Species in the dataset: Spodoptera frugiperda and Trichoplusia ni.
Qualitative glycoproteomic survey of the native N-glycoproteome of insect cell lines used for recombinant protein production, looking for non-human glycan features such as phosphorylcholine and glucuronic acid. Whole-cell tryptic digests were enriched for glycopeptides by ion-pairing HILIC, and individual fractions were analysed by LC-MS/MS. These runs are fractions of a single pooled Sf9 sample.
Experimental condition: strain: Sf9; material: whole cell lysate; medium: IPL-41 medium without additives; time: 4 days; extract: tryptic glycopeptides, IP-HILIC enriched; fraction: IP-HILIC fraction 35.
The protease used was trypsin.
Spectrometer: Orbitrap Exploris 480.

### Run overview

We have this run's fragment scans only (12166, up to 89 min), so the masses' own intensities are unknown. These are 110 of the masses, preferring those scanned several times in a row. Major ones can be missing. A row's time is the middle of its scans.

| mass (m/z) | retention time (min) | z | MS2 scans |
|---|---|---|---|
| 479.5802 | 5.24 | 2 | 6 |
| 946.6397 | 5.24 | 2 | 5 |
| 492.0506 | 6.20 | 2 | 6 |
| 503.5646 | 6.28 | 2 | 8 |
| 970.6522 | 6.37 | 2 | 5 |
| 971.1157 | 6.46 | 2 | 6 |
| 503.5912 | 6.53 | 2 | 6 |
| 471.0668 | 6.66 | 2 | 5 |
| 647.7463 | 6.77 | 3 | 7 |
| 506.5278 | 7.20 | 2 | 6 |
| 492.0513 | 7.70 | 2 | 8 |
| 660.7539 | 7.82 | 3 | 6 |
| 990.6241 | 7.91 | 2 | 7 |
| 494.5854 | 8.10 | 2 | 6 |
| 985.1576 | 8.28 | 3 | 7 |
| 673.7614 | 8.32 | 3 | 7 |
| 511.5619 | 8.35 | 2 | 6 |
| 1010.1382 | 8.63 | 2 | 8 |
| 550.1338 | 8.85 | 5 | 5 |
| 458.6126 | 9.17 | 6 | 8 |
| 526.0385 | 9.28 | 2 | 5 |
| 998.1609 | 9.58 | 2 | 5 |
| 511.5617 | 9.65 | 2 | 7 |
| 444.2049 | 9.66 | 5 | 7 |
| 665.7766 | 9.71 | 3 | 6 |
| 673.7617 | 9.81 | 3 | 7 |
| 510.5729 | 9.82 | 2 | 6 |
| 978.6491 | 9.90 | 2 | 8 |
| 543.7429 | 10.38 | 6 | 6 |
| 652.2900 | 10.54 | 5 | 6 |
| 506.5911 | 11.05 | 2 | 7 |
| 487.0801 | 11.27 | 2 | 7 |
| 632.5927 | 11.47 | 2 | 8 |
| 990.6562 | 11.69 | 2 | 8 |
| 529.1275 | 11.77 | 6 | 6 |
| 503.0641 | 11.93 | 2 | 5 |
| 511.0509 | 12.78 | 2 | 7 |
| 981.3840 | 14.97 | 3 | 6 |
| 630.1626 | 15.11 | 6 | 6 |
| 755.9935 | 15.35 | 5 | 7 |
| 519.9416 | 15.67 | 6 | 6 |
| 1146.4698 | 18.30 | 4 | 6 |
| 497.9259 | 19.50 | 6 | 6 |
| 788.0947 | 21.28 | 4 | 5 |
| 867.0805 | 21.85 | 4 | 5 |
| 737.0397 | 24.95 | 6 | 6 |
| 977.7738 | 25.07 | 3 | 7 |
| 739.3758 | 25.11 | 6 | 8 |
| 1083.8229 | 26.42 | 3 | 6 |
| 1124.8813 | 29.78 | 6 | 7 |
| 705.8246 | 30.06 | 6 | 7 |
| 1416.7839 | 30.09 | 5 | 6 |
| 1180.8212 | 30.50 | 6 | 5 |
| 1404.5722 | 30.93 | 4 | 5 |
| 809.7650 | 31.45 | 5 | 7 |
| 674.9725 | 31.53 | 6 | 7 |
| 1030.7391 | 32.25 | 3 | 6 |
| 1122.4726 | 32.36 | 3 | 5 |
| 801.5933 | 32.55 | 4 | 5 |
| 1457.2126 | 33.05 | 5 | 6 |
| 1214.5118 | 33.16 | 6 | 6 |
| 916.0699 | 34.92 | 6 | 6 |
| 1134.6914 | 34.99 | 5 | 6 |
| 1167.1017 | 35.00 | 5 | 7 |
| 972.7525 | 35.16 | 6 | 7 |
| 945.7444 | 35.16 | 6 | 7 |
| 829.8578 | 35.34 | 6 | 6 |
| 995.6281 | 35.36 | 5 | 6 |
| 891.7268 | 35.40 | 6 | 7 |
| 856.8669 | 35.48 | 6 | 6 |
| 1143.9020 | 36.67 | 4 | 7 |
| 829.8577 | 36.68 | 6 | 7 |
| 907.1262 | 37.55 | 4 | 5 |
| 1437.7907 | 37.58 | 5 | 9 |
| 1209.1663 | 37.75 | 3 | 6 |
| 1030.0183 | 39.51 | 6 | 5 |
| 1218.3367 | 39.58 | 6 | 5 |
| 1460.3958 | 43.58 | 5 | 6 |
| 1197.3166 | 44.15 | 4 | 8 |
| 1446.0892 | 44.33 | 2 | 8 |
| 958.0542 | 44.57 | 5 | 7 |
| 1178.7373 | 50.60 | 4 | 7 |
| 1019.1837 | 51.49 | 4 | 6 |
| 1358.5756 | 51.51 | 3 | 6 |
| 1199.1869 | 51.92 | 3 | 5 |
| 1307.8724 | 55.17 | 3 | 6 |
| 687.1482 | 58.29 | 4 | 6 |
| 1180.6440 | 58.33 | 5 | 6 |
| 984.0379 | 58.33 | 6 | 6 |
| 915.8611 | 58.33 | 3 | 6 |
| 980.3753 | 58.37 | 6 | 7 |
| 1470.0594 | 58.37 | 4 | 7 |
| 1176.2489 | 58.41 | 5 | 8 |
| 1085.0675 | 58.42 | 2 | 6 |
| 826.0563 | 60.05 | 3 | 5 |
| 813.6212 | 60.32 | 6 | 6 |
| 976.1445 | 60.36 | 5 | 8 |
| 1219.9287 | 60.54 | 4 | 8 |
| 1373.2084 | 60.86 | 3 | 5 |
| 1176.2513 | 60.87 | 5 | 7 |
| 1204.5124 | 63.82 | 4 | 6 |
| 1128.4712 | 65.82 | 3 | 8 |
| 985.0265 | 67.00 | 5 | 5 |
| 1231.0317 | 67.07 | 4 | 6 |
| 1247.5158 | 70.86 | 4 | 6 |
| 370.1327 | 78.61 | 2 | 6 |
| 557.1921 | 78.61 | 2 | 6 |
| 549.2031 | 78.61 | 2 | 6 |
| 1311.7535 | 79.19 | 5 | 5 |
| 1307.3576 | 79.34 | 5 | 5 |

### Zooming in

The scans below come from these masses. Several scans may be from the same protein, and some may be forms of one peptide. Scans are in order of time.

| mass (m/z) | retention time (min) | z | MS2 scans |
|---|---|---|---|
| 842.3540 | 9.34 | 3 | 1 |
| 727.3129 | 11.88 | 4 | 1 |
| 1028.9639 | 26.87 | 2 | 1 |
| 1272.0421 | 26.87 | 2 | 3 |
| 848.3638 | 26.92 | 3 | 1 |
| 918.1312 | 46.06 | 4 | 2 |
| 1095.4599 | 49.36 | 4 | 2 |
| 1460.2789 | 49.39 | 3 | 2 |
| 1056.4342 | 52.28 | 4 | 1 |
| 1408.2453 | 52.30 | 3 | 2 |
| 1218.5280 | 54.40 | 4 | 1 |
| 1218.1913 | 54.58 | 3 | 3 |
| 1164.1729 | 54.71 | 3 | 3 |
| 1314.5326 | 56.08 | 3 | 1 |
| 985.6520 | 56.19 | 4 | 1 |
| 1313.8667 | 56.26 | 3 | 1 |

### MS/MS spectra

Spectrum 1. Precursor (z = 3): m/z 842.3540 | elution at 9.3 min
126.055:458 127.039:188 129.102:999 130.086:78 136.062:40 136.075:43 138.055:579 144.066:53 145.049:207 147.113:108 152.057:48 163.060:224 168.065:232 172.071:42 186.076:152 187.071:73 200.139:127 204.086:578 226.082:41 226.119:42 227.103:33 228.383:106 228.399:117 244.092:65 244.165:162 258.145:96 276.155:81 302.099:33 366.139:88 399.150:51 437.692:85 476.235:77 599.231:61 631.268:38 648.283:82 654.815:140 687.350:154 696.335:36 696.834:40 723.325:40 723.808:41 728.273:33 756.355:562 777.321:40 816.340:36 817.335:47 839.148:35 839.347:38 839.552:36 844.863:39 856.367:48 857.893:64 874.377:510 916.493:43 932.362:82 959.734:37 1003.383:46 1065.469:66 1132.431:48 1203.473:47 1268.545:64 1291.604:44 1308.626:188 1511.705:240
Match: YN(+1216.42)DTKPC(+57.02)SVPK
ID confidence: highly likely
Protein: Hemolin (LOC118275461, A0A9R0EXC1)
Peak labels: 147.113 -> y1+ | 244.165 -> y2+ | 687.350 -> y6+ | 916.493 -> y8+ | 1065.469 -> b9+ | 129.102 -> y1-H2O+ | 130.086 -> y1-NH3+ | 138.055 -> HexNAc fragment oxonium | 144.066 -> HexNAc fragment oxonium | 168.065 -> HexNAc-2H2O oxonium | 186.076 -> HexNAc-H2O oxonium | 204.086 -> HexNAc oxonium | 366.139 -> HexHexNAc oxonium | 654.815 -> Y0++ | 756.355 -> Y1++ | 857.893 -> Y2++ | 1308.626 -> Y0+ | 1511.705 -> Y1+ | 136.075 -> imm Y

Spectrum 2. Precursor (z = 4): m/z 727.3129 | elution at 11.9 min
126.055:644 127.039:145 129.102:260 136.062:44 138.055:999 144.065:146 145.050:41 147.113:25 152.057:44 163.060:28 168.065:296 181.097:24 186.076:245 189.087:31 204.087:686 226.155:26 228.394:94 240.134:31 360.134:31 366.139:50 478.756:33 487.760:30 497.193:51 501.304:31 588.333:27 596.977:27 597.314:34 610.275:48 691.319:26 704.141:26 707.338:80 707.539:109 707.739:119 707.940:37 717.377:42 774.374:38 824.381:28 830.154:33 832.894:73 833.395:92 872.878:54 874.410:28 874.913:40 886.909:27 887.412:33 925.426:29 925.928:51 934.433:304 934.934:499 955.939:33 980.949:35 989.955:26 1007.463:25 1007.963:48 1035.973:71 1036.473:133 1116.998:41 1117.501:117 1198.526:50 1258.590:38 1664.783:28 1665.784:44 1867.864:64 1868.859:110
Match: C(+57.02)AQHISFSSRN(+1241.45)ETK
ID confidence: highly likely
Protein: V-type proton ATPase subunit S1 (LOC118278618, A0A9R0ESM9)
Peak labels: 147.113 -> y1+ | 360.134 -> b3+ | 497.193 -> b4+ | 610.275 -> b5+ | 129.102 -> y1-H2O+ | 138.055 -> HexNAc fragment oxonium | 144.065 -> HexNAc fragment oxonium | 168.065 -> HexNAc-2H2O oxonium | 186.076 -> HexNAc-H2O oxonium | 204.087 -> HexNAc oxonium | 366.139 -> HexHexNAc oxonium | 832.894 -> Y0++ | 934.433 -> Y1++ | 1007.463 -> Y1+Fuc++ | 1035.973 -> Y2++ | 1116.998 -> Y3++ | 1664.783 -> Y0+ | 1867.864 -> Y1+ | 833.395 -> Y0++ 13C | 934.934 -> Y1++ 13C | 1007.963 -> Y1+Fuc++ 13C | 1036.473 -> Y2++ 13C | 1665.784 -> Y0+ 13C | 1868.859 -> Y1+ 13C

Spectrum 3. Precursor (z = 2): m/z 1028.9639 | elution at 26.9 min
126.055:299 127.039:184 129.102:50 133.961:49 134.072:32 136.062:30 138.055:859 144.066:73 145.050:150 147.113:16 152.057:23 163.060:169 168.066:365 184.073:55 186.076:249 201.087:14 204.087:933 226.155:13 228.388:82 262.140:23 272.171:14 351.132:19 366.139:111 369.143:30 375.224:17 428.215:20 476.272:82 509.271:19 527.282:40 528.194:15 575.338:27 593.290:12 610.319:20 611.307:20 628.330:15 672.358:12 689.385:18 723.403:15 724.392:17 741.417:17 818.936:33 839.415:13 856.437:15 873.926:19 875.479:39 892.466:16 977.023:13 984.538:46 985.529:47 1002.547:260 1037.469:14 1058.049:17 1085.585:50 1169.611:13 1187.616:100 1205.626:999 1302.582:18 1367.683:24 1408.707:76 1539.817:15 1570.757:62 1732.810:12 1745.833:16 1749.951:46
Match: EALN(+1054.37)VTLDK
ID confidence: highly likely
Protein: SFRICE_000926 (SFRICE_000926, A0A2H1W1S7)
Peak labels: 147.113 -> y1+ | 262.140 -> y2+ | 375.224 -> y3+ | 476.272 -> y4+ | 575.338 -> y5+ | 689.385 -> y6+ | 201.087 -> b2+ | 428.215 -> b4+ | 527.282 -> b5+ | 628.330 -> b6+ | 741.417 -> b7+ | 856.437 -> b8+ | 129.102 -> y1-H2O+ | 672.358 -> y6-NH3+ | 509.271 -> b5-H2O+ | 610.319 -> b6-H2O+ | 611.307 -> b6-NH3+ | 723.403 -> b7-H2O+ | 724.392 -> b7-NH3+ | 839.415 -> b8-NH3+ | 138.055 -> HexNAc fragment oxonium | 144.066 -> HexNAc fragment oxonium | 168.066 -> HexNAc-2H2O oxonium | 186.076 -> HexNAc-H2O oxonium | 204.087 -> HexNAc oxonium | 366.139 -> HexHexNAc oxonium | 528.194 -> Hex2HexNAc oxonium | 1002.547 -> Y0+ | 1205.626 -> Y1+ | 1408.707 -> Y2+ | 1570.757 -> Y3+ | 1732.810 -> Y4+

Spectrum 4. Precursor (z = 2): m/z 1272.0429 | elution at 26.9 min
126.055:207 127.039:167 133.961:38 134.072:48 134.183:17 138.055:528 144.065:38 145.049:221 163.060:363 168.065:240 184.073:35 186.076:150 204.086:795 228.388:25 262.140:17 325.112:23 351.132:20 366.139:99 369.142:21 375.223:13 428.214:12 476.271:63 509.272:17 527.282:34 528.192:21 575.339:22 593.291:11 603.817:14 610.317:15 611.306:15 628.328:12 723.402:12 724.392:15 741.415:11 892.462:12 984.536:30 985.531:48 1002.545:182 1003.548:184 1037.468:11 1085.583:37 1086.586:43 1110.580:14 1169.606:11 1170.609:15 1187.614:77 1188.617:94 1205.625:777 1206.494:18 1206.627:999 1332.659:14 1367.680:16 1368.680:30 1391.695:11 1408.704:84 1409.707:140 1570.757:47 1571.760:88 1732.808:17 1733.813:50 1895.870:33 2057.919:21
Match: EALN(+1540.53)VTLDK
ID confidence: highly likely
Protein: SFRICE_000926 (SFRICE_000926, A0A2H1W1S7)
Peak labels: 262.140 -> y2+ | 375.223 -> y3+ | 476.271 -> y4+ | 575.339 -> y5+ | 428.214 -> b4+ | 527.282 -> b5+ | 628.328 -> b6+ | 741.415 -> b7+ | 509.272 -> b5-H2O+ | 610.317 -> b6-H2O+ | 611.306 -> b6-NH3+ | 723.402 -> b7-H2O+ | 724.392 -> b7-NH3+ | 138.055 -> HexNAc fragment oxonium | 144.065 -> HexNAc fragment oxonium | 168.065 -> HexNAc-2H2O oxonium | 186.076 -> HexNAc-H2O oxonium | 204.086 -> HexNAc oxonium | 366.139 -> HexHexNAc oxonium | 528.192 -> Hex2HexNAc oxonium | 1002.545 -> Y0+ | 1205.625 -> Y1+ | 1408.704 -> Y2+ | 1570.757 -> Y3+ | 1732.808 -> Y4+ | 1003.548 -> Y0+ 13C | 1206.627 -> Y1+ 13C | 1409.707 -> Y2+ 13C | 1571.760 -> Y3+ 13C

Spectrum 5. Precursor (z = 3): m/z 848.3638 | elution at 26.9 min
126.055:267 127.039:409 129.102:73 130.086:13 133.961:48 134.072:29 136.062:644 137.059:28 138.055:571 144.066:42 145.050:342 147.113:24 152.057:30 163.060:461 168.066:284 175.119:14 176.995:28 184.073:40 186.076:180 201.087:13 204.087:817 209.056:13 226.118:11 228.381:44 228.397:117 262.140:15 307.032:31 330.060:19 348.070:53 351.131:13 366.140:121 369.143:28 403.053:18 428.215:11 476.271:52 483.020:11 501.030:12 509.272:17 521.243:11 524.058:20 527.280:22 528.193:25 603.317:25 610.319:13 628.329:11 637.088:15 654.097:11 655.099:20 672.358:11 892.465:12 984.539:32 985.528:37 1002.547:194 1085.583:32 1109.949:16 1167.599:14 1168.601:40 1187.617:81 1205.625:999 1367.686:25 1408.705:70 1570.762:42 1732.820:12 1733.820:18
Match: EALN(+1540.53)VTLDK
ID confidence: highly likely
Protein: SFRICE_000926 (SFRICE_000926, A0A2H1W1S7)
Peak labels: 147.113 -> y1+ | 262.140 -> y2+ | 476.271 -> y4+ | 201.087 -> b2+ | 428.215 -> b4+ | 527.280 -> b5+ | 628.329 -> b6+ | 129.102 -> y1-H2O+ | 130.086 -> y1-NH3+ | 672.358 -> y6-NH3+ | 509.272 -> b5-H2O+ | 610.319 -> b6-H2O+ | 138.055 -> HexNAc fragment oxonium | 144.066 -> HexNAc fragment oxonium | 168.066 -> HexNAc-2H2O oxonium | 186.076 -> HexNAc-H2O oxonium | 204.087 -> HexNAc oxonium | 366.140 -> HexHexNAc oxonium | 528.193 -> Hex2HexNAc oxonium | 603.317 -> Y1++ | 1002.547 -> Y0+ | 1205.625 -> Y1+ | 1408.705 -> Y2+ | 1570.762 -> Y3+ | 1732.820 -> Y4+ | 1733.820 -> Y4+ 13C

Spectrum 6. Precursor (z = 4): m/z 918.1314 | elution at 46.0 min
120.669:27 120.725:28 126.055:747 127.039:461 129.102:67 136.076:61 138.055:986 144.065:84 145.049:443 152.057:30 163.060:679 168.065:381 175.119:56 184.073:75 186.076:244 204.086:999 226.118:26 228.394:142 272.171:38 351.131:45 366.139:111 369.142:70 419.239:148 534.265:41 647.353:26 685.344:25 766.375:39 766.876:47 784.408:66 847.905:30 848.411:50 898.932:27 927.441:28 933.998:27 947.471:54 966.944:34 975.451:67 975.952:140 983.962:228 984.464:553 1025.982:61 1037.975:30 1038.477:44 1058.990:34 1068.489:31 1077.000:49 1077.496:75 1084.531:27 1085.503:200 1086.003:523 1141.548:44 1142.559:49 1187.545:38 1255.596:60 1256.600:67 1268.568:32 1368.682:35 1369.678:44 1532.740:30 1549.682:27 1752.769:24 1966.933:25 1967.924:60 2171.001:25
Match: N(+1702.58)GTYYLNGHYHIDFPR
ID confidence: highly likely
Protein: Hemolin (LOC118275461, A0A9R0EXC1)
Peak labels: 175.119 -> y1+ | 272.171 -> y2+ | 419.239 -> y3+ | 534.265 -> y4+ | 647.353 -> y5+ | 784.408 -> y6+ | 947.471 -> y7+ | 1084.531 -> y8+ | 1141.548 -> y9+ | 1255.596 -> y10+ | 1368.682 -> y11+ | 766.375 -> y12++ | 847.905 -> y13++ | 138.055 -> HexNAc fragment oxonium | 144.065 -> HexNAc fragment oxonium | 168.065 -> HexNAc-2H2O oxonium | 186.076 -> HexNAc-H2O oxonium | 204.086 -> HexNAc oxonium | 366.139 -> HexHexNAc oxonium | 983.962 -> Y0++ | 1085.503 -> Y1++ | 136.076 -> imm Y | 766.876 -> y12++ 13C | 848.411 -> y13++ 13C | 1142.559 -> y9+ 13C | 1256.600 -> y10+ 13C | 1369.678 -> y11+ 13C

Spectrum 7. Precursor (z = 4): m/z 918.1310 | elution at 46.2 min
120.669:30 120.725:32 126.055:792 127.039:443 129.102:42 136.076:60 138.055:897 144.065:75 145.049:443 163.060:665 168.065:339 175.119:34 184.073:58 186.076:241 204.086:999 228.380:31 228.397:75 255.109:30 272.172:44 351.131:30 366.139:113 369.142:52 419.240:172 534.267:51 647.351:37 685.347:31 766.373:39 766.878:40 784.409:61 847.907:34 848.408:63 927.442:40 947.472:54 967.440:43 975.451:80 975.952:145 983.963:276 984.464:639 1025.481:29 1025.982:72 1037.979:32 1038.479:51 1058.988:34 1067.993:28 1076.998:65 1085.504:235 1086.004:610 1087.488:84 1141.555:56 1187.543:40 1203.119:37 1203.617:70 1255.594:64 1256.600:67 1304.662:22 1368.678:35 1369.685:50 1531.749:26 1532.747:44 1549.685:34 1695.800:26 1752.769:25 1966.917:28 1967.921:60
Match: N(+1702.58)GTYYLNGHYHIDFPR
ID confidence: highly likely
Protein: Hemolin (LOC118275461, A0A9R0EXC1)
Peak labels: 175.119 -> y1+ | 272.172 -> y2+ | 419.240 -> y3+ | 534.267 -> y4+ | 647.351 -> y5+ | 784.409 -> y6+ | 947.472 -> y7+ | 1141.555 -> y9+ | 1255.594 -> y10+ | 1368.678 -> y11+ | 1531.749 -> y12+ | 766.373 -> y12++ | 847.907 -> y13++ | 255.109 -> b3-H2O+ | 138.055 -> HexNAc fragment oxonium | 144.065 -> HexNAc fragment oxonium | 168.065 -> HexNAc-2H2O oxonium | 186.076 -> HexNAc-H2O oxonium | 204.086 -> HexNAc oxonium | 366.139 -> HexHexNAc oxonium | 983.963 -> Y0++ | 1085.504 -> Y1++ | 1966.917 -> Y0+ | 136.076 -> imm Y | 766.878 -> y12++ 13C | 848.408 -> y13++ 13C | 984.464 -> Y0++ 13C | 1256.600 -> y10+ 13C | 1369.685 -> y11+ 13C | 1532.747 -> y12+ 13C | 1967.921 -> Y0+ 13C

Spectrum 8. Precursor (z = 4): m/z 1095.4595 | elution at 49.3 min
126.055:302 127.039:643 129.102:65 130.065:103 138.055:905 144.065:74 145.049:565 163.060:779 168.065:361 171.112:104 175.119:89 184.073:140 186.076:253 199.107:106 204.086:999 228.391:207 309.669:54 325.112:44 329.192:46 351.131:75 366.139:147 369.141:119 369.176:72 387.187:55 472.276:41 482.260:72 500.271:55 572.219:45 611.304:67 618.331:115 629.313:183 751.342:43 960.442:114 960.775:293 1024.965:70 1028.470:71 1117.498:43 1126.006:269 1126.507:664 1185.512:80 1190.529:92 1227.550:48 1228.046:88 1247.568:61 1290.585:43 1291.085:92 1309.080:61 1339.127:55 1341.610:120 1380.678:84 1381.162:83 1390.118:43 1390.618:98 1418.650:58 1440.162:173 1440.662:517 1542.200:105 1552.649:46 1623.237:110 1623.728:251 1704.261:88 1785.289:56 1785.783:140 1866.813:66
Match: not identified

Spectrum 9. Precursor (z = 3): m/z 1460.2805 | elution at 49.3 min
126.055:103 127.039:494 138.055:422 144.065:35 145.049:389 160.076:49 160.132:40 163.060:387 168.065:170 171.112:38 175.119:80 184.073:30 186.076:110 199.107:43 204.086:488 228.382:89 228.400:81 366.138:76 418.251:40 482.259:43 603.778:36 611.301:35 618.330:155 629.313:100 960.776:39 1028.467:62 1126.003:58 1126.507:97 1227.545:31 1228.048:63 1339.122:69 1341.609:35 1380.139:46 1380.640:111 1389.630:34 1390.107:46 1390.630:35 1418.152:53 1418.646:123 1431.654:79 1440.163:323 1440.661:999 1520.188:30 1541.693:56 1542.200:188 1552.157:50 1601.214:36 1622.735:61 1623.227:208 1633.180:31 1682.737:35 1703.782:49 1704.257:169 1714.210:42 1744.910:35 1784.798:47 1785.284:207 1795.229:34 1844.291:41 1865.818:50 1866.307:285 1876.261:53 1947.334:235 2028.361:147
Match: TPTSLEPC(+57.02)GNN(+1702.58)VTVFYYDAESRR
ID confidence: highly likely
Protein: Hemolin (LOC118275461, A0A9R0EXC1)
Peak labels: 175.119 -> y1+ | 418.251 -> y3+ | 618.330 -> y5+ | 603.778 -> y9++ | 199.107 -> b2+ | 629.313 -> b6+ | 1389.630 -> y11-NH3+ | 482.259 -> b5-H2O+ | 611.301 -> b6-H2O+ | 171.112 -> a2+ | 138.055 -> HexNAc fragment oxonium | 144.065 -> HexNAc fragment oxonium | 168.065 -> HexNAc-2H2O oxonium | 186.076 -> HexNAc-H2O oxonium | 204.086 -> HexNAc oxonium | 366.138 -> HexHexNAc oxonium | 1440.163 -> Y1++ | 1541.693 -> Y2++ | 1622.735 -> Y3++ | 1390.630 -> y11-NH3+ 13C | 1440.661 -> Y1++ 13C | 1542.200 -> Y2++ 13C | 1623.227 -> Y3++ 13C

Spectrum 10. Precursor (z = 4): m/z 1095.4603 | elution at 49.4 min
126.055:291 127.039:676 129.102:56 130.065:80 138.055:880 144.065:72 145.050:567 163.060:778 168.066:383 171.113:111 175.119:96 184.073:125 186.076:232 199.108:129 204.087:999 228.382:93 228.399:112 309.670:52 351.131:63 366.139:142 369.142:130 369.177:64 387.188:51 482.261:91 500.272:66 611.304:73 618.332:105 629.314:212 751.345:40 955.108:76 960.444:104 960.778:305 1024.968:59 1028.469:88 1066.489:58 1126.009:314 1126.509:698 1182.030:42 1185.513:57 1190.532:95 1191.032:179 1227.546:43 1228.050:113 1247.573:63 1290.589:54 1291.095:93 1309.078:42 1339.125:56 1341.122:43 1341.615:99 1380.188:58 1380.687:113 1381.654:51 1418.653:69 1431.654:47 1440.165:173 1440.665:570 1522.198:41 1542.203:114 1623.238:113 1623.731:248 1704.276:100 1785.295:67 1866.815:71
Match: no reliable match

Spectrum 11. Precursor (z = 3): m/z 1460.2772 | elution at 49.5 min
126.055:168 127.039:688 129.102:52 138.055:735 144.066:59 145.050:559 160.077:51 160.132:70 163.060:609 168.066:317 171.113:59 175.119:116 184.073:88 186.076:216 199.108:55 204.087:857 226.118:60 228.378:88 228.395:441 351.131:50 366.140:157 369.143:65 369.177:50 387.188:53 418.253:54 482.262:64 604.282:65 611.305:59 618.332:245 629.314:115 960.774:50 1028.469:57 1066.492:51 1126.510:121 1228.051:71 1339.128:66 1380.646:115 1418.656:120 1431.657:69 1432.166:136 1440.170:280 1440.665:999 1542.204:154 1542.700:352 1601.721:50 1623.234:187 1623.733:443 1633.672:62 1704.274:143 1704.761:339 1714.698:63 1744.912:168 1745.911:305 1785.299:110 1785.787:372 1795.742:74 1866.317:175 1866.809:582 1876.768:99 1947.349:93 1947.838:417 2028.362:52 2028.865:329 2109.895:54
Match: no peptide assigned

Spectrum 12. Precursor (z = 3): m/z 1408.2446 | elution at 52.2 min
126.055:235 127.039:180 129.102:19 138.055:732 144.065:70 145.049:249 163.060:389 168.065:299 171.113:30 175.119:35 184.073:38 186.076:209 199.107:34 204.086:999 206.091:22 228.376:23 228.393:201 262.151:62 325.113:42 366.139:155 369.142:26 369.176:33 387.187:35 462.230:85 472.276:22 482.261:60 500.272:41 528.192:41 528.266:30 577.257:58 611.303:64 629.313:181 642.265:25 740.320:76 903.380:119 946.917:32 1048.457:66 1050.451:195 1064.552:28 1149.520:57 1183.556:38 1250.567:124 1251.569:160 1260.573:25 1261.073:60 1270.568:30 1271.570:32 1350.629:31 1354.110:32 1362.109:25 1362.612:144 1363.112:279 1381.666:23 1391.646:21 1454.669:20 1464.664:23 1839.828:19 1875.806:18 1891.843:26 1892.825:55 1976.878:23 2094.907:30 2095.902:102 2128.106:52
Match: TPTSLEPC(+57.02)GNN(+1702.58)VTVFYYDAESR
ID confidence: highly likely
Protein: Hemolin (LOC118275461, A0A9R0EXC1)
Peak labels: 175.119 -> y1+ | 262.151 -> y2+ | 462.230 -> y4+ | 577.257 -> y5+ | 740.320 -> y6+ | 903.380 -> y7+ | 1050.451 -> y8+ | 1149.520 -> y9+ | 1250.567 -> y10+ | 199.107 -> b2+ | 387.187 -> b4+ | 500.272 -> b5+ | 629.313 -> b6+ | 1270.568 -> b12+ | 369.176 -> b4-H2O+ | 482.261 -> b5-H2O+ | 611.303 -> b6-H2O+ | 171.113 -> a2+ | 472.276 -> a5+ | 138.055 -> HexNAc fragment oxonium | 144.065 -> HexNAc fragment oxonium | 168.065 -> HexNAc-2H2O oxonium | 186.076 -> HexNAc-H2O oxonium | 204.086 -> HexNAc oxonium | 366.139 -> HexHexNAc oxonium | 528.192 -> Hex2HexNAc oxonium | 1260.573 -> Y0++ | 1362.109 -> Y1++ | 528.266 -> int PTSLE | 642.265 -> int PC(+57.02)GNNV | 1251.569 -> y10+ 13C | 1261.073 -> Y0++ 13C | 1271.570 -> b12+ 13C

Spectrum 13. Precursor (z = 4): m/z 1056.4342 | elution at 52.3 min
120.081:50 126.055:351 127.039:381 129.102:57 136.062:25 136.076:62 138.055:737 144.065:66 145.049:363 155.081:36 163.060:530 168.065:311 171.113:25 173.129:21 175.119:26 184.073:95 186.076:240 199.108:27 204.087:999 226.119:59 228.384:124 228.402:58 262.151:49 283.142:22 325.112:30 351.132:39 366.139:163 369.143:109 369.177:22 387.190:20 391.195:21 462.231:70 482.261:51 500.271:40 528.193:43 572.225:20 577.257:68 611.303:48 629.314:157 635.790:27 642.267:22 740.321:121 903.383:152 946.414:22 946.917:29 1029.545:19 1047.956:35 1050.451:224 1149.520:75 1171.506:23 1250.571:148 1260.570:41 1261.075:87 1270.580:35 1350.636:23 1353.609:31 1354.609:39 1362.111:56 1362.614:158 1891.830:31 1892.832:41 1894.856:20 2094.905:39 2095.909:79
Match: TPTSLEPC(+57.02)GNN(+1702.58)VTVFYYDAESR
ID confidence: highly likely
Protein: Hemolin (LOC118275461, A0A9R0EXC1)
Peak labels: 175.119 -> y1+ | 262.151 -> y2+ | 391.195 -> y3+ | 462.231 -> y4+ | 577.257 -> y5+ | 740.321 -> y6+ | 903.383 -> y7+ | 1050.451 -> y8+ | 1149.520 -> y9+ | 1250.571 -> y10+ | 1891.830 -> y16+ | 946.414 -> y16++ | 199.108 -> b2+ | 387.190 -> b4+ | 500.271 -> b5+ | 629.314 -> b6+ | 1171.506 -> b11+ | 1270.580 -> b12+ | 369.177 -> b4-H2O+ | 482.261 -> b5-H2O+ | 611.303 -> b6-H2O+ | 1353.609 -> b13-H2O+ | 171.113 -> a2+ | 138.055 -> HexNAc fragment oxonium | 144.065 -> HexNAc fragment oxonium | 168.065 -> HexNAc-2H2O oxonium | 186.076 -> HexNAc-H2O oxonium | 204.087 -> HexNAc oxonium | 366.139 -> HexHexNAc oxonium | 528.193 -> Hex2HexNAc oxonium | 1260.570 -> Y0++ | 1362.111 -> Y1++ | 642.267 -> int PC(+57.02)GNNV | 120.081 -> imm F | 136.076 -> imm Y | 946.917 -> y16++ 13C | 1261.075 -> Y0++ 13C | 1354.609 -> b13-H2O+ 13C | 1362.614 -> Y1++ 13C | 1892.832 -> y16+ 13C

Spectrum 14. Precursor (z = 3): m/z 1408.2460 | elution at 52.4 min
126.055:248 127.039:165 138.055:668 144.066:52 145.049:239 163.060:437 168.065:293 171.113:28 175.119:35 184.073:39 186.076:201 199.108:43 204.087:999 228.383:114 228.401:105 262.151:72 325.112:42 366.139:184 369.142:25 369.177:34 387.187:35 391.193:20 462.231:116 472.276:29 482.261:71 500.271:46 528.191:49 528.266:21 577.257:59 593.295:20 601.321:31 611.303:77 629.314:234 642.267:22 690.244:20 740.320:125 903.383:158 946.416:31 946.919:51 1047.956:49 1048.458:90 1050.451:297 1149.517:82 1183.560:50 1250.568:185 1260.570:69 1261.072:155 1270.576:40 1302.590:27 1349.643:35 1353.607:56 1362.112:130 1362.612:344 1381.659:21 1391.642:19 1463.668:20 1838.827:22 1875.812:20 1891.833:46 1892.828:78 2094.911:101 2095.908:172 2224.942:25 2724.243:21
Match: TPTSLEPC(+57.02)GNN(+1702.58)VTVFYYDAESR
ID confidence: highly likely
Protein: Hemolin (LOC118275461, A0A9R0EXC1)
Peak labels: 175.119 -> y1+ | 262.151 -> y2+ | 391.193 -> y3+ | 462.231 -> y4+ | 577.257 -> y5+ | 740.320 -> y6+ | 903.383 -> y7+ | 1050.451 -> y8+ | 1149.517 -> y9+ | 1250.568 -> y10+ | 1349.643 -> y11+ | 1463.668 -> y12+ | 1891.833 -> y16+ | 946.416 -> y16++ | 199.108 -> b2+ | 387.187 -> b4+ | 500.271 -> b5+ | 629.314 -> b6+ | 1270.576 -> b12+ | 369.177 -> b4-H2O+ | 482.261 -> b5-H2O+ | 611.303 -> b6-H2O+ | 1353.607 -> b13-H2O+ | 171.113 -> a2+ | 472.276 -> a5+ | 601.321 -> a6+ | 138.055 -> HexNAc fragment oxonium | 144.066 -> HexNAc fragment oxonium | 168.065 -> HexNAc-2H2O oxonium | 186.076 -> HexNAc-H2O oxonium | 204.087 -> HexNAc oxonium | 366.139 -> HexHexNAc oxonium | 528.191 -> Hex2HexNAc oxonium | 1260.570 -> Y0++ | 1362.112 -> Y1++ | 528.266 -> int PTSLE | 642.267 -> int PC(+57.02)GNNV | 946.919 -> y16++ 13C | 1261.072 -> Y0++ 13C | 1362.612 -> Y1++ 13C | 1892.828 -> y16+ 13C

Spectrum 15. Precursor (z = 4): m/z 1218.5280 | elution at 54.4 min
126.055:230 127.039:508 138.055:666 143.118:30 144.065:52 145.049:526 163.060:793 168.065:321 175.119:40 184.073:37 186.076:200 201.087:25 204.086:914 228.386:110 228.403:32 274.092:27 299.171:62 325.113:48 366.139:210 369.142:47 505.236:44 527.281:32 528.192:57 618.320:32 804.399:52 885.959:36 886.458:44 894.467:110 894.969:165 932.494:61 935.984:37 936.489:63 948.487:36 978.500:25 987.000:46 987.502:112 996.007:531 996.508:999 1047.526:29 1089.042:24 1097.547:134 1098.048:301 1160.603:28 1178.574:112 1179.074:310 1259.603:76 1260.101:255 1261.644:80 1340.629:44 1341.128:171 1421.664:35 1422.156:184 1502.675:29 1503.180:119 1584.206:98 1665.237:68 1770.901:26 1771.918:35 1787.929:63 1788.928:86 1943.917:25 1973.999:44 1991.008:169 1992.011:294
Match: EALNVTLDKWINSER plus an N-glycan near 3082 Da; its composition is open, taking the precursor as the M+1 isotope peak
ID confidence: highly likely
Protein: SFRICE_000926 (SFRICE_000926, A0A2H1W1S7)
Peak labels: 175.119 -> y1+ | 505.236 -> y4+ | 618.320 -> y5+ | 804.399 -> y6+ | 932.494 -> y7+ | 1047.526 -> y8+ | 1160.603 -> y9+ | 1261.644 -> y10+ | 201.087 -> b2+ | 527.281 -> b5+ | 138.055 -> HexNAc fragment oxonium | 144.065 -> HexNAc fragment oxonium | 168.065 -> HexNAc-2H2O oxonium | 186.076 -> HexNAc-H2O oxonium | 204.086 -> HexNAc oxonium | 274.092 -> NeuAc-H2O oxonium | 366.139 -> HexHexNAc oxonium | 528.192 -> Hex2HexNAc oxonium | 894.467 -> Y0++ | 996.007 -> Y1++ | 1097.547 -> Y2++ | 1178.574 -> Y3++ | 1259.603 -> Y4++ | 1340.629 -> Y5++ | 1787.929 -> Y0+ | 1991.008 -> Y1+ | 299.171 -> int ALN | 894.969 -> Y0++ 13C | 996.508 -> Y1++ 13C | 1098.048 -> Y2++ 13C | 1179.074 -> Y3++ 13C | 1788.928 -> Y0+ 13C | 1992.011 -> Y1+ 13C

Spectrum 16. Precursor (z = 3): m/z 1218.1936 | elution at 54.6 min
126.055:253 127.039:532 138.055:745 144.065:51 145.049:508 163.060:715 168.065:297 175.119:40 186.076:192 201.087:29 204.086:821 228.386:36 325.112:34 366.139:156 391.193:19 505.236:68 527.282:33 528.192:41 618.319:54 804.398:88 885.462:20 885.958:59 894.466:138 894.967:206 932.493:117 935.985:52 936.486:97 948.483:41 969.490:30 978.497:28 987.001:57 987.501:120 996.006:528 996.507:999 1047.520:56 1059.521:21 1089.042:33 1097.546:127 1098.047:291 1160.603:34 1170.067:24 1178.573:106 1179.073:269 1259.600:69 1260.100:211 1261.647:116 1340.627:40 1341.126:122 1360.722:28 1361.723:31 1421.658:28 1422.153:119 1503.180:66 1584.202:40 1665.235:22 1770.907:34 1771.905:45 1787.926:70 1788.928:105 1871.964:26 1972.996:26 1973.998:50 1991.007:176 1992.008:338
Match: EALN(+1864.63)VTLDKWINSER
ID confidence: highly likely
Protein: SFRICE_000926 (SFRICE_000926, A0A2H1W1S7)
Peak labels: 175.119 -> y1+ | 391.193 -> y3+ | 505.236 -> y4+ | 618.319 -> y5+ | 804.398 -> y6+ | 932.493 -> y7+ | 1047.520 -> y8+ | 1160.603 -> y9+ | 1261.647 -> y10+ | 1360.722 -> y11+ | 201.087 -> b2+ | 527.282 -> b5+ | 138.055 -> HexNAc fragment oxonium | 144.065 -> HexNAc fragment oxonium | 168.065 -> HexNAc-2H2O oxonium | 186.076 -> HexNAc-H2O oxonium | 204.086 -> HexNAc oxonium | 366.139 -> HexHexNAc oxonium | 528.192 -> Hex2HexNAc oxonium | 894.466 -> Y0++ | 996.006 -> Y1++ | 1097.546 -> Y2++ | 1178.573 -> Y3++ | 1259.600 -> Y4++ | 1340.627 -> Y5++ | 1787.926 -> Y0+ | 1991.007 -> Y1+ | 894.967 -> Y0++ 13C | 996.507 -> Y1++ 13C | 1098.047 -> Y2++ 13C | 1179.073 -> Y3++ 13C | 1341.126 -> Y5++ 13C | 1361.723 -> y11+ 13C | 1788.928 -> Y0+ 13C | 1992.008 -> Y1+ 13C

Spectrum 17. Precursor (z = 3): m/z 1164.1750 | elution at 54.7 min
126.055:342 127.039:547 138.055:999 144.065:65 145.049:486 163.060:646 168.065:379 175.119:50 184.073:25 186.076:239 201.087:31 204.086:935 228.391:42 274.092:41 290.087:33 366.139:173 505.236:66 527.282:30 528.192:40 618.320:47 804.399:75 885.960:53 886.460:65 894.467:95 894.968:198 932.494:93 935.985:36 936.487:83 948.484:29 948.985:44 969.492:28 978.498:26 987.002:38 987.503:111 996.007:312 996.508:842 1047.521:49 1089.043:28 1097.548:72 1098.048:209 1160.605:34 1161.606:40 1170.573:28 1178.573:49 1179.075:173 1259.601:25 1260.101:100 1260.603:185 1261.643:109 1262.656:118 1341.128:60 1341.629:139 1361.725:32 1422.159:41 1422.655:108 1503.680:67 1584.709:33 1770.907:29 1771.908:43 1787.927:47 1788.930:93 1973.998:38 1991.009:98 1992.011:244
Match: EALN(+1702.58)VTLDKWINSER
ID confidence: highly likely
Protein: SFRICE_000926 (SFRICE_000926, A0A2H1W1S7)
Peak labels: 175.119 -> y1+ | 505.236 -> y4+ | 618.320 -> y5+ | 804.399 -> y6+ | 932.494 -> y7+ | 1047.521 -> y8+ | 1160.605 -> y9+ | 1261.643 -> y10+ | 201.087 -> b2+ | 527.282 -> b5+ | 138.055 -> HexNAc fragment oxonium | 144.065 -> HexNAc fragment oxonium | 168.065 -> HexNAc-2H2O oxonium | 186.076 -> HexNAc-H2O oxonium | 204.086 -> HexNAc oxonium | 366.139 -> HexHexNAc oxonium | 528.192 -> Hex2HexNAc oxonium | 894.467 -> Y0++ | 996.007 -> Y1++ | 1097.548 -> Y2++ | 1178.573 -> Y3++ | 1259.601 -> Y4++ | 1787.927 -> Y0+ | 1991.009 -> Y1+ | 894.968 -> Y0++ 13C | 1161.606 -> y9+ 13C | 1262.656 -> y10+ 13C | 1788.930 -> Y0+ 13C

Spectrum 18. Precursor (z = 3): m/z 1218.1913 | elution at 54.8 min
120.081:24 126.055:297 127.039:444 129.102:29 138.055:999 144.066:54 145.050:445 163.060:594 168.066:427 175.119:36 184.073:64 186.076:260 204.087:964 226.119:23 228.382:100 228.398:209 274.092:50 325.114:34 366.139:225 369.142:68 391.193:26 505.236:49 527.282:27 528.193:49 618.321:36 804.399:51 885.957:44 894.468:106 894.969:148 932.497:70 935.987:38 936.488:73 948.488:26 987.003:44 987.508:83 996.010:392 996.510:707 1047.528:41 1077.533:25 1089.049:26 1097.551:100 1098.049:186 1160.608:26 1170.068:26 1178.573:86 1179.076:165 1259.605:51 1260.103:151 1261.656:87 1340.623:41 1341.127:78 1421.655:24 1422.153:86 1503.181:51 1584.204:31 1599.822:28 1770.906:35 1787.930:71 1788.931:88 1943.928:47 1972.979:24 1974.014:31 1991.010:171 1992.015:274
Match: EALNVTLDKWINSER with an N-glycan of about 1865 Da, composition not settled
ID confidence: highly likely
Protein: SFRICE_000926 (SFRICE_000926, A0A2H1W1S7)
Peak labels: 175.119 -> y1+ | 391.193 -> y3+ | 505.236 -> y4+ | 618.321 -> y5+ | 804.399 -> y6+ | 932.497 -> y7+ | 1047.528 -> y8+ | 1160.608 -> y9+ | 1261.656 -> y10+ | 527.282 -> b5+ | 138.055 -> HexNAc fragment oxonium | 144.066 -> HexNAc fragment oxonium | 168.066 -> HexNAc-2H2O oxonium | 186.076 -> HexNAc-H2O oxonium | 204.087 -> HexNAc oxonium | 366.139 -> HexHexNAc oxonium | 528.193 -> Hex2HexNAc oxonium | 894.468 -> Y0++ | 996.010 -> Y1++ | 1097.551 -> Y2++ | 1178.573 -> Y3++ | 1259.605 -> Y4++ | 1340.623 -> Y5++ | 1787.930 -> Y0+ | 1991.010 -> Y1+ | 894.969 -> Y0++ 13C | 996.510 -> Y1++ 13C | 1098.049 -> Y2++ 13C | 1179.076 -> Y3++ 13C | 1260.103 -> Y4++ 13C | 1341.127 -> Y5++ 13C | 1788.931 -> Y0+ 13C | 1992.015 -> Y1+ 13C

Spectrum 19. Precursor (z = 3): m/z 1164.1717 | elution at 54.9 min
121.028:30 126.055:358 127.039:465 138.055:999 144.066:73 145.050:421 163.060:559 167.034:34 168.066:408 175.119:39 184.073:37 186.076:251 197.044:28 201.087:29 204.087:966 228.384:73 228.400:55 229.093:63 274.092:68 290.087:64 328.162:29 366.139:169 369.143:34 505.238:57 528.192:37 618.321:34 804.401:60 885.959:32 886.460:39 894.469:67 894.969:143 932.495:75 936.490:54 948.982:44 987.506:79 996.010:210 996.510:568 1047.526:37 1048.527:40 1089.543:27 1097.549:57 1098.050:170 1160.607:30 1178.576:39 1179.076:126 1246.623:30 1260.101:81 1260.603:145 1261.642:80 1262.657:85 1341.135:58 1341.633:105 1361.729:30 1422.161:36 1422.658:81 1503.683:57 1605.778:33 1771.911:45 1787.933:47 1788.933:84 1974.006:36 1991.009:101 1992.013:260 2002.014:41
Match: EALNVTLDKWINSER plus an N-glycan near 1703 Da; its composition is open
ID confidence: highly likely
Protein: SFRICE_000926 (SFRICE_000926, A0A2H1W1S7)
Peak labels: 175.119 -> y1+ | 505.238 -> y4+ | 618.321 -> y5+ | 804.401 -> y6+ | 932.495 -> y7+ | 1047.526 -> y8+ | 1160.607 -> y9+ | 201.087 -> b2+ | 138.055 -> HexNAc fragment oxonium | 144.066 -> HexNAc fragment oxonium | 168.066 -> HexNAc-2H2O oxonium | 186.076 -> HexNAc-H2O oxonium | 204.087 -> HexNAc oxonium | 366.139 -> HexHexNAc oxonium | 528.192 -> Hex2HexNAc oxonium | 894.469 -> Y0++ | 996.010 -> Y1++ | 1097.549 -> Y2++ | 1178.576 -> Y3++ | 1787.933 -> Y0+ | 1991.009 -> Y1+ | 894.969 -> Y0++ 13C | 1048.527 -> y8+ 13C | 1788.933 -> Y0+ 13C

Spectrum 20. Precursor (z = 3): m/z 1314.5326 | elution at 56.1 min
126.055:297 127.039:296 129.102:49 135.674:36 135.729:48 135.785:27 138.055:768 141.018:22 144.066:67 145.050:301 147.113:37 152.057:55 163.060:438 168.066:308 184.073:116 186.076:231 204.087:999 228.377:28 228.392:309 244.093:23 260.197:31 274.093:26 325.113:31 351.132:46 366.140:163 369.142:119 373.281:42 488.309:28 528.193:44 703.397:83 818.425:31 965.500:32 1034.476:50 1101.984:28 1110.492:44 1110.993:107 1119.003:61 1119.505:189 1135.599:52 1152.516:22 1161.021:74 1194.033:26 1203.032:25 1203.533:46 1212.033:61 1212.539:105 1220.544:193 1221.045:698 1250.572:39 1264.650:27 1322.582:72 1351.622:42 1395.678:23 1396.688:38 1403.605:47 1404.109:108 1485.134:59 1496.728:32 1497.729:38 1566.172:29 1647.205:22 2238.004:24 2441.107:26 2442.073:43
Match: GNGTNC(+57.02)HTMEGLFDSQDLLK plus an N-glycan near 1703 Da; its composition is open, taking the precursor as the M+2 isotope peak
ID confidence: highly likely
Protein: Hemolin (LOC118275461, A0A9R0EXC1)
Peak labels: 147.113 -> y1+ | 260.197 -> y2+ | 373.281 -> y3+ | 488.309 -> y4+ | 703.397 -> y6+ | 818.425 -> y7+ | 965.500 -> y8+ | 1135.599 -> y10+ | 1264.650 -> y11+ | 1395.678 -> y12+ | 1496.728 -> y13+ | 129.102 -> y1-H2O+ | 138.055 -> HexNAc fragment oxonium | 144.066 -> HexNAc fragment oxonium | 168.066 -> HexNAc-2H2O oxonium | 186.076 -> HexNAc-H2O oxonium | 204.087 -> HexNAc oxonium | 366.140 -> HexHexNAc oxonium | 528.193 -> Hex2HexNAc oxonium | 1119.003 -> Y0++ | 1220.544 -> Y1++ | 244.093 -> int QD | 1396.688 -> y12+ 13C | 1497.729 -> y13+ 13C

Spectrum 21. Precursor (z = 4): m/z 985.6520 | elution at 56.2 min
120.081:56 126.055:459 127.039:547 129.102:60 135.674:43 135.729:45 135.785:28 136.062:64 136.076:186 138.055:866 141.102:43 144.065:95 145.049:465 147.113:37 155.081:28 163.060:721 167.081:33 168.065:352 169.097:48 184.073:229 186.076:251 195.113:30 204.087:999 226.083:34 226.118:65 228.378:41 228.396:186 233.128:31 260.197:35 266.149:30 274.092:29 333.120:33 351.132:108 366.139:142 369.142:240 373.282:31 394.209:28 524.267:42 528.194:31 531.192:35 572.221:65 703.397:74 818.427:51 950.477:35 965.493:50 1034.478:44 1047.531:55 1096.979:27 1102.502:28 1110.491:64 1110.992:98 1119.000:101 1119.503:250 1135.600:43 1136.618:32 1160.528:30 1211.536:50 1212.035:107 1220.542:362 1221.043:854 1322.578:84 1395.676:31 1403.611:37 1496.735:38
Match: GNGTNC(+57.02)HTMEGLFDSQDLLK, glycosylated (about 1703 Da of glycan, composition uncertain)
ID confidence: highly likely
Protein: Hemolin (LOC118275461, A0A9R0EXC1)
Peak labels: 147.113 -> y1+ | 260.197 -> y2+ | 373.282 -> y3+ | 703.397 -> y6+ | 818.427 -> y7+ | 965.493 -> y8+ | 1135.600 -> y10+ | 1395.676 -> y12+ | 1496.735 -> y13+ | 129.102 -> y1-H2O+ | 138.055 -> HexNAc fragment oxonium | 144.065 -> HexNAc fragment oxonium | 168.065 -> HexNAc-2H2O oxonium | 186.076 -> HexNAc-H2O oxonium | 204.087 -> HexNAc oxonium | 366.139 -> HexHexNAc oxonium | 528.194 -> Hex2HexNAc oxonium | 1119.000 -> Y0++ | 1220.542 -> Y1++ | 120.081 -> imm F | 1119.503 -> Y0++ 13C | 1221.043 -> Y1++ 13C

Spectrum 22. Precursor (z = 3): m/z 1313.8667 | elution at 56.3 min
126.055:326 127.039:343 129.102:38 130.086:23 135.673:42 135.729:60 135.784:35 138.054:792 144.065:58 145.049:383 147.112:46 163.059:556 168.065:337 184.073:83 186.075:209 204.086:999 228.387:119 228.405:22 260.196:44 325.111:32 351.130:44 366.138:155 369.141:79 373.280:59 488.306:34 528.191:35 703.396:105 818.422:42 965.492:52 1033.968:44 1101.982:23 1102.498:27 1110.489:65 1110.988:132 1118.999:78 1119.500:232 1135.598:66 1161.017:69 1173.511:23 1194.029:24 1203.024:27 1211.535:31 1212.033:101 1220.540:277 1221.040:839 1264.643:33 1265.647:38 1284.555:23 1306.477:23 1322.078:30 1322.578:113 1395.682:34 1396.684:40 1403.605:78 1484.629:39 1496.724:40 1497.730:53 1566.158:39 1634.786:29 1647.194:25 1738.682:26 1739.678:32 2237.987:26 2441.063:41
Match: GN(+1702.58)GTNC(+57.02)HTMEGLFDSQDLLK
ID confidence: highly likely
Protein: Hemolin (LOC118275461, A0A9R0EXC1)
Peak labels: 147.112 -> y1+ | 260.196 -> y2+ | 373.280 -> y3+ | 488.306 -> y4+ | 703.396 -> y6+ | 818.422 -> y7+ | 965.492 -> y8+ | 1135.598 -> y10+ | 1264.643 -> y11+ | 1395.682 -> y12+ | 1496.724 -> y13+ | 129.102 -> y1-H2O+ | 130.086 -> y1-NH3+ | 138.054 -> HexNAc fragment oxonium | 144.065 -> HexNAc fragment oxonium | 168.065 -> HexNAc-2H2O oxonium | 186.075 -> HexNAc-H2O oxonium | 204.086 -> HexNAc oxonium | 366.138 -> HexHexNAc oxonium | 528.191 -> Hex2HexNAc oxonium | 1118.999 -> Y0++ | 1220.540 -> Y1++ | 1322.078 -> Y2++ | 1265.647 -> y11+ 13C | 1396.684 -> y12+ 13C | 1497.730 -> y13+ 13C

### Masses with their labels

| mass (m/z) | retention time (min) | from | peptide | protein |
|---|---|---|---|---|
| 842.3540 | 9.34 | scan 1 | YN(+1216.42)DTKPC(+57.02)SVPK | Hemolin (A0A9R0EXC1) |
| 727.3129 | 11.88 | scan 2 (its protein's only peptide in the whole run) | C(+57.02)AQHISFSSRN(+1241.45)ETK | V-type proton ATPase subunit S1 (A0A9R0ESM9) (rests on one peptide) |
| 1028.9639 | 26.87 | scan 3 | EALN(+1054.37)VTLDK | SFRICE_000926 (A0A2H1W1S7) |
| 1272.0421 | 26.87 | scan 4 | EALN(+1540.53)VTLDK | SFRICE_000926 (A0A2H1W1S7) |
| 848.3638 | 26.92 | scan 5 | EALN(+1540.53)VTLDK | SFRICE_000926 (A0A2H1W1S7) |
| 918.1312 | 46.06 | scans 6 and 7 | N(+1702.58)GTYYLNGHYHIDFPR | Hemolin (A0A9R0EXC1) |
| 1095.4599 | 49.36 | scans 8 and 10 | unknown | - |
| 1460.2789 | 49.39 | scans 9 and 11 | TPTSLEPC(+57.02)GNN(+1702.58)VTVFYYDAESRR | Hemolin (A0A9R0EXC1) |
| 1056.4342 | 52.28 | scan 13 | TPTSLEPC(+57.02)GNN(+1702.58)VTVFYYDAESR | Hemolin (A0A9R0EXC1) |
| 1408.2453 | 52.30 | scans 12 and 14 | TPTSLEPC(+57.02)GNN(+1702.58)VTVFYYDAESR | Hemolin (A0A9R0EXC1) |
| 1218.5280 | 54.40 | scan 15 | EALNVTLDKWINSER carrying about 3082 Da of N-glycan of unsettled composition, taking the precursor as the M+1 isotope peak | SFRICE_000926 (A0A2H1W1S7) |
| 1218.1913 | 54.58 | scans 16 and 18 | EALN(+1864.63)VTLDKWINSER | SFRICE_000926 (A0A2H1W1S7) |
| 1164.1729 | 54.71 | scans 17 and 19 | EALN(+1702.58)VTLDKWINSER | SFRICE_000926 (A0A2H1W1S7) |
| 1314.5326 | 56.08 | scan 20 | GNGTNC(+57.02)HTMEGLFDSQDLLK plus an N-glycan near 1703 Da; its composition is open, taking the precursor as the M+2 isotope peak | Hemolin (A0A9R0EXC1) |
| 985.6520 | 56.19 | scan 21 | GNGTNC(+57.02)HTMEGLFDSQDLLK with an N-glycan of about 1703 Da, composition not settled | Hemolin (A0A9R0EXC1) |
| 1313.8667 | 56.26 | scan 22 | GN(+1702.58)GTNC(+57.02)HTMEGLFDSQDLLK | Hemolin (A0A9R0EXC1) |

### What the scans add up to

- Scans 1, 6, 7, 9, 12, 13, 14, 20, 21 and 22: 5 peptides of Hemolin (LOC118275461, A0A9R0EXC1). These scans cover residues 210-229, 262-277, 630-640 and 2498-2520 of its 3255 residues.
- Scans 3, 4, 5, 15, 16, 17, 18 and 19: 2 peptides of SFRICE_000926 (SFRICE_000926, A0A2H1W1S7). These scans cover residues 216-230 of its 425 residues.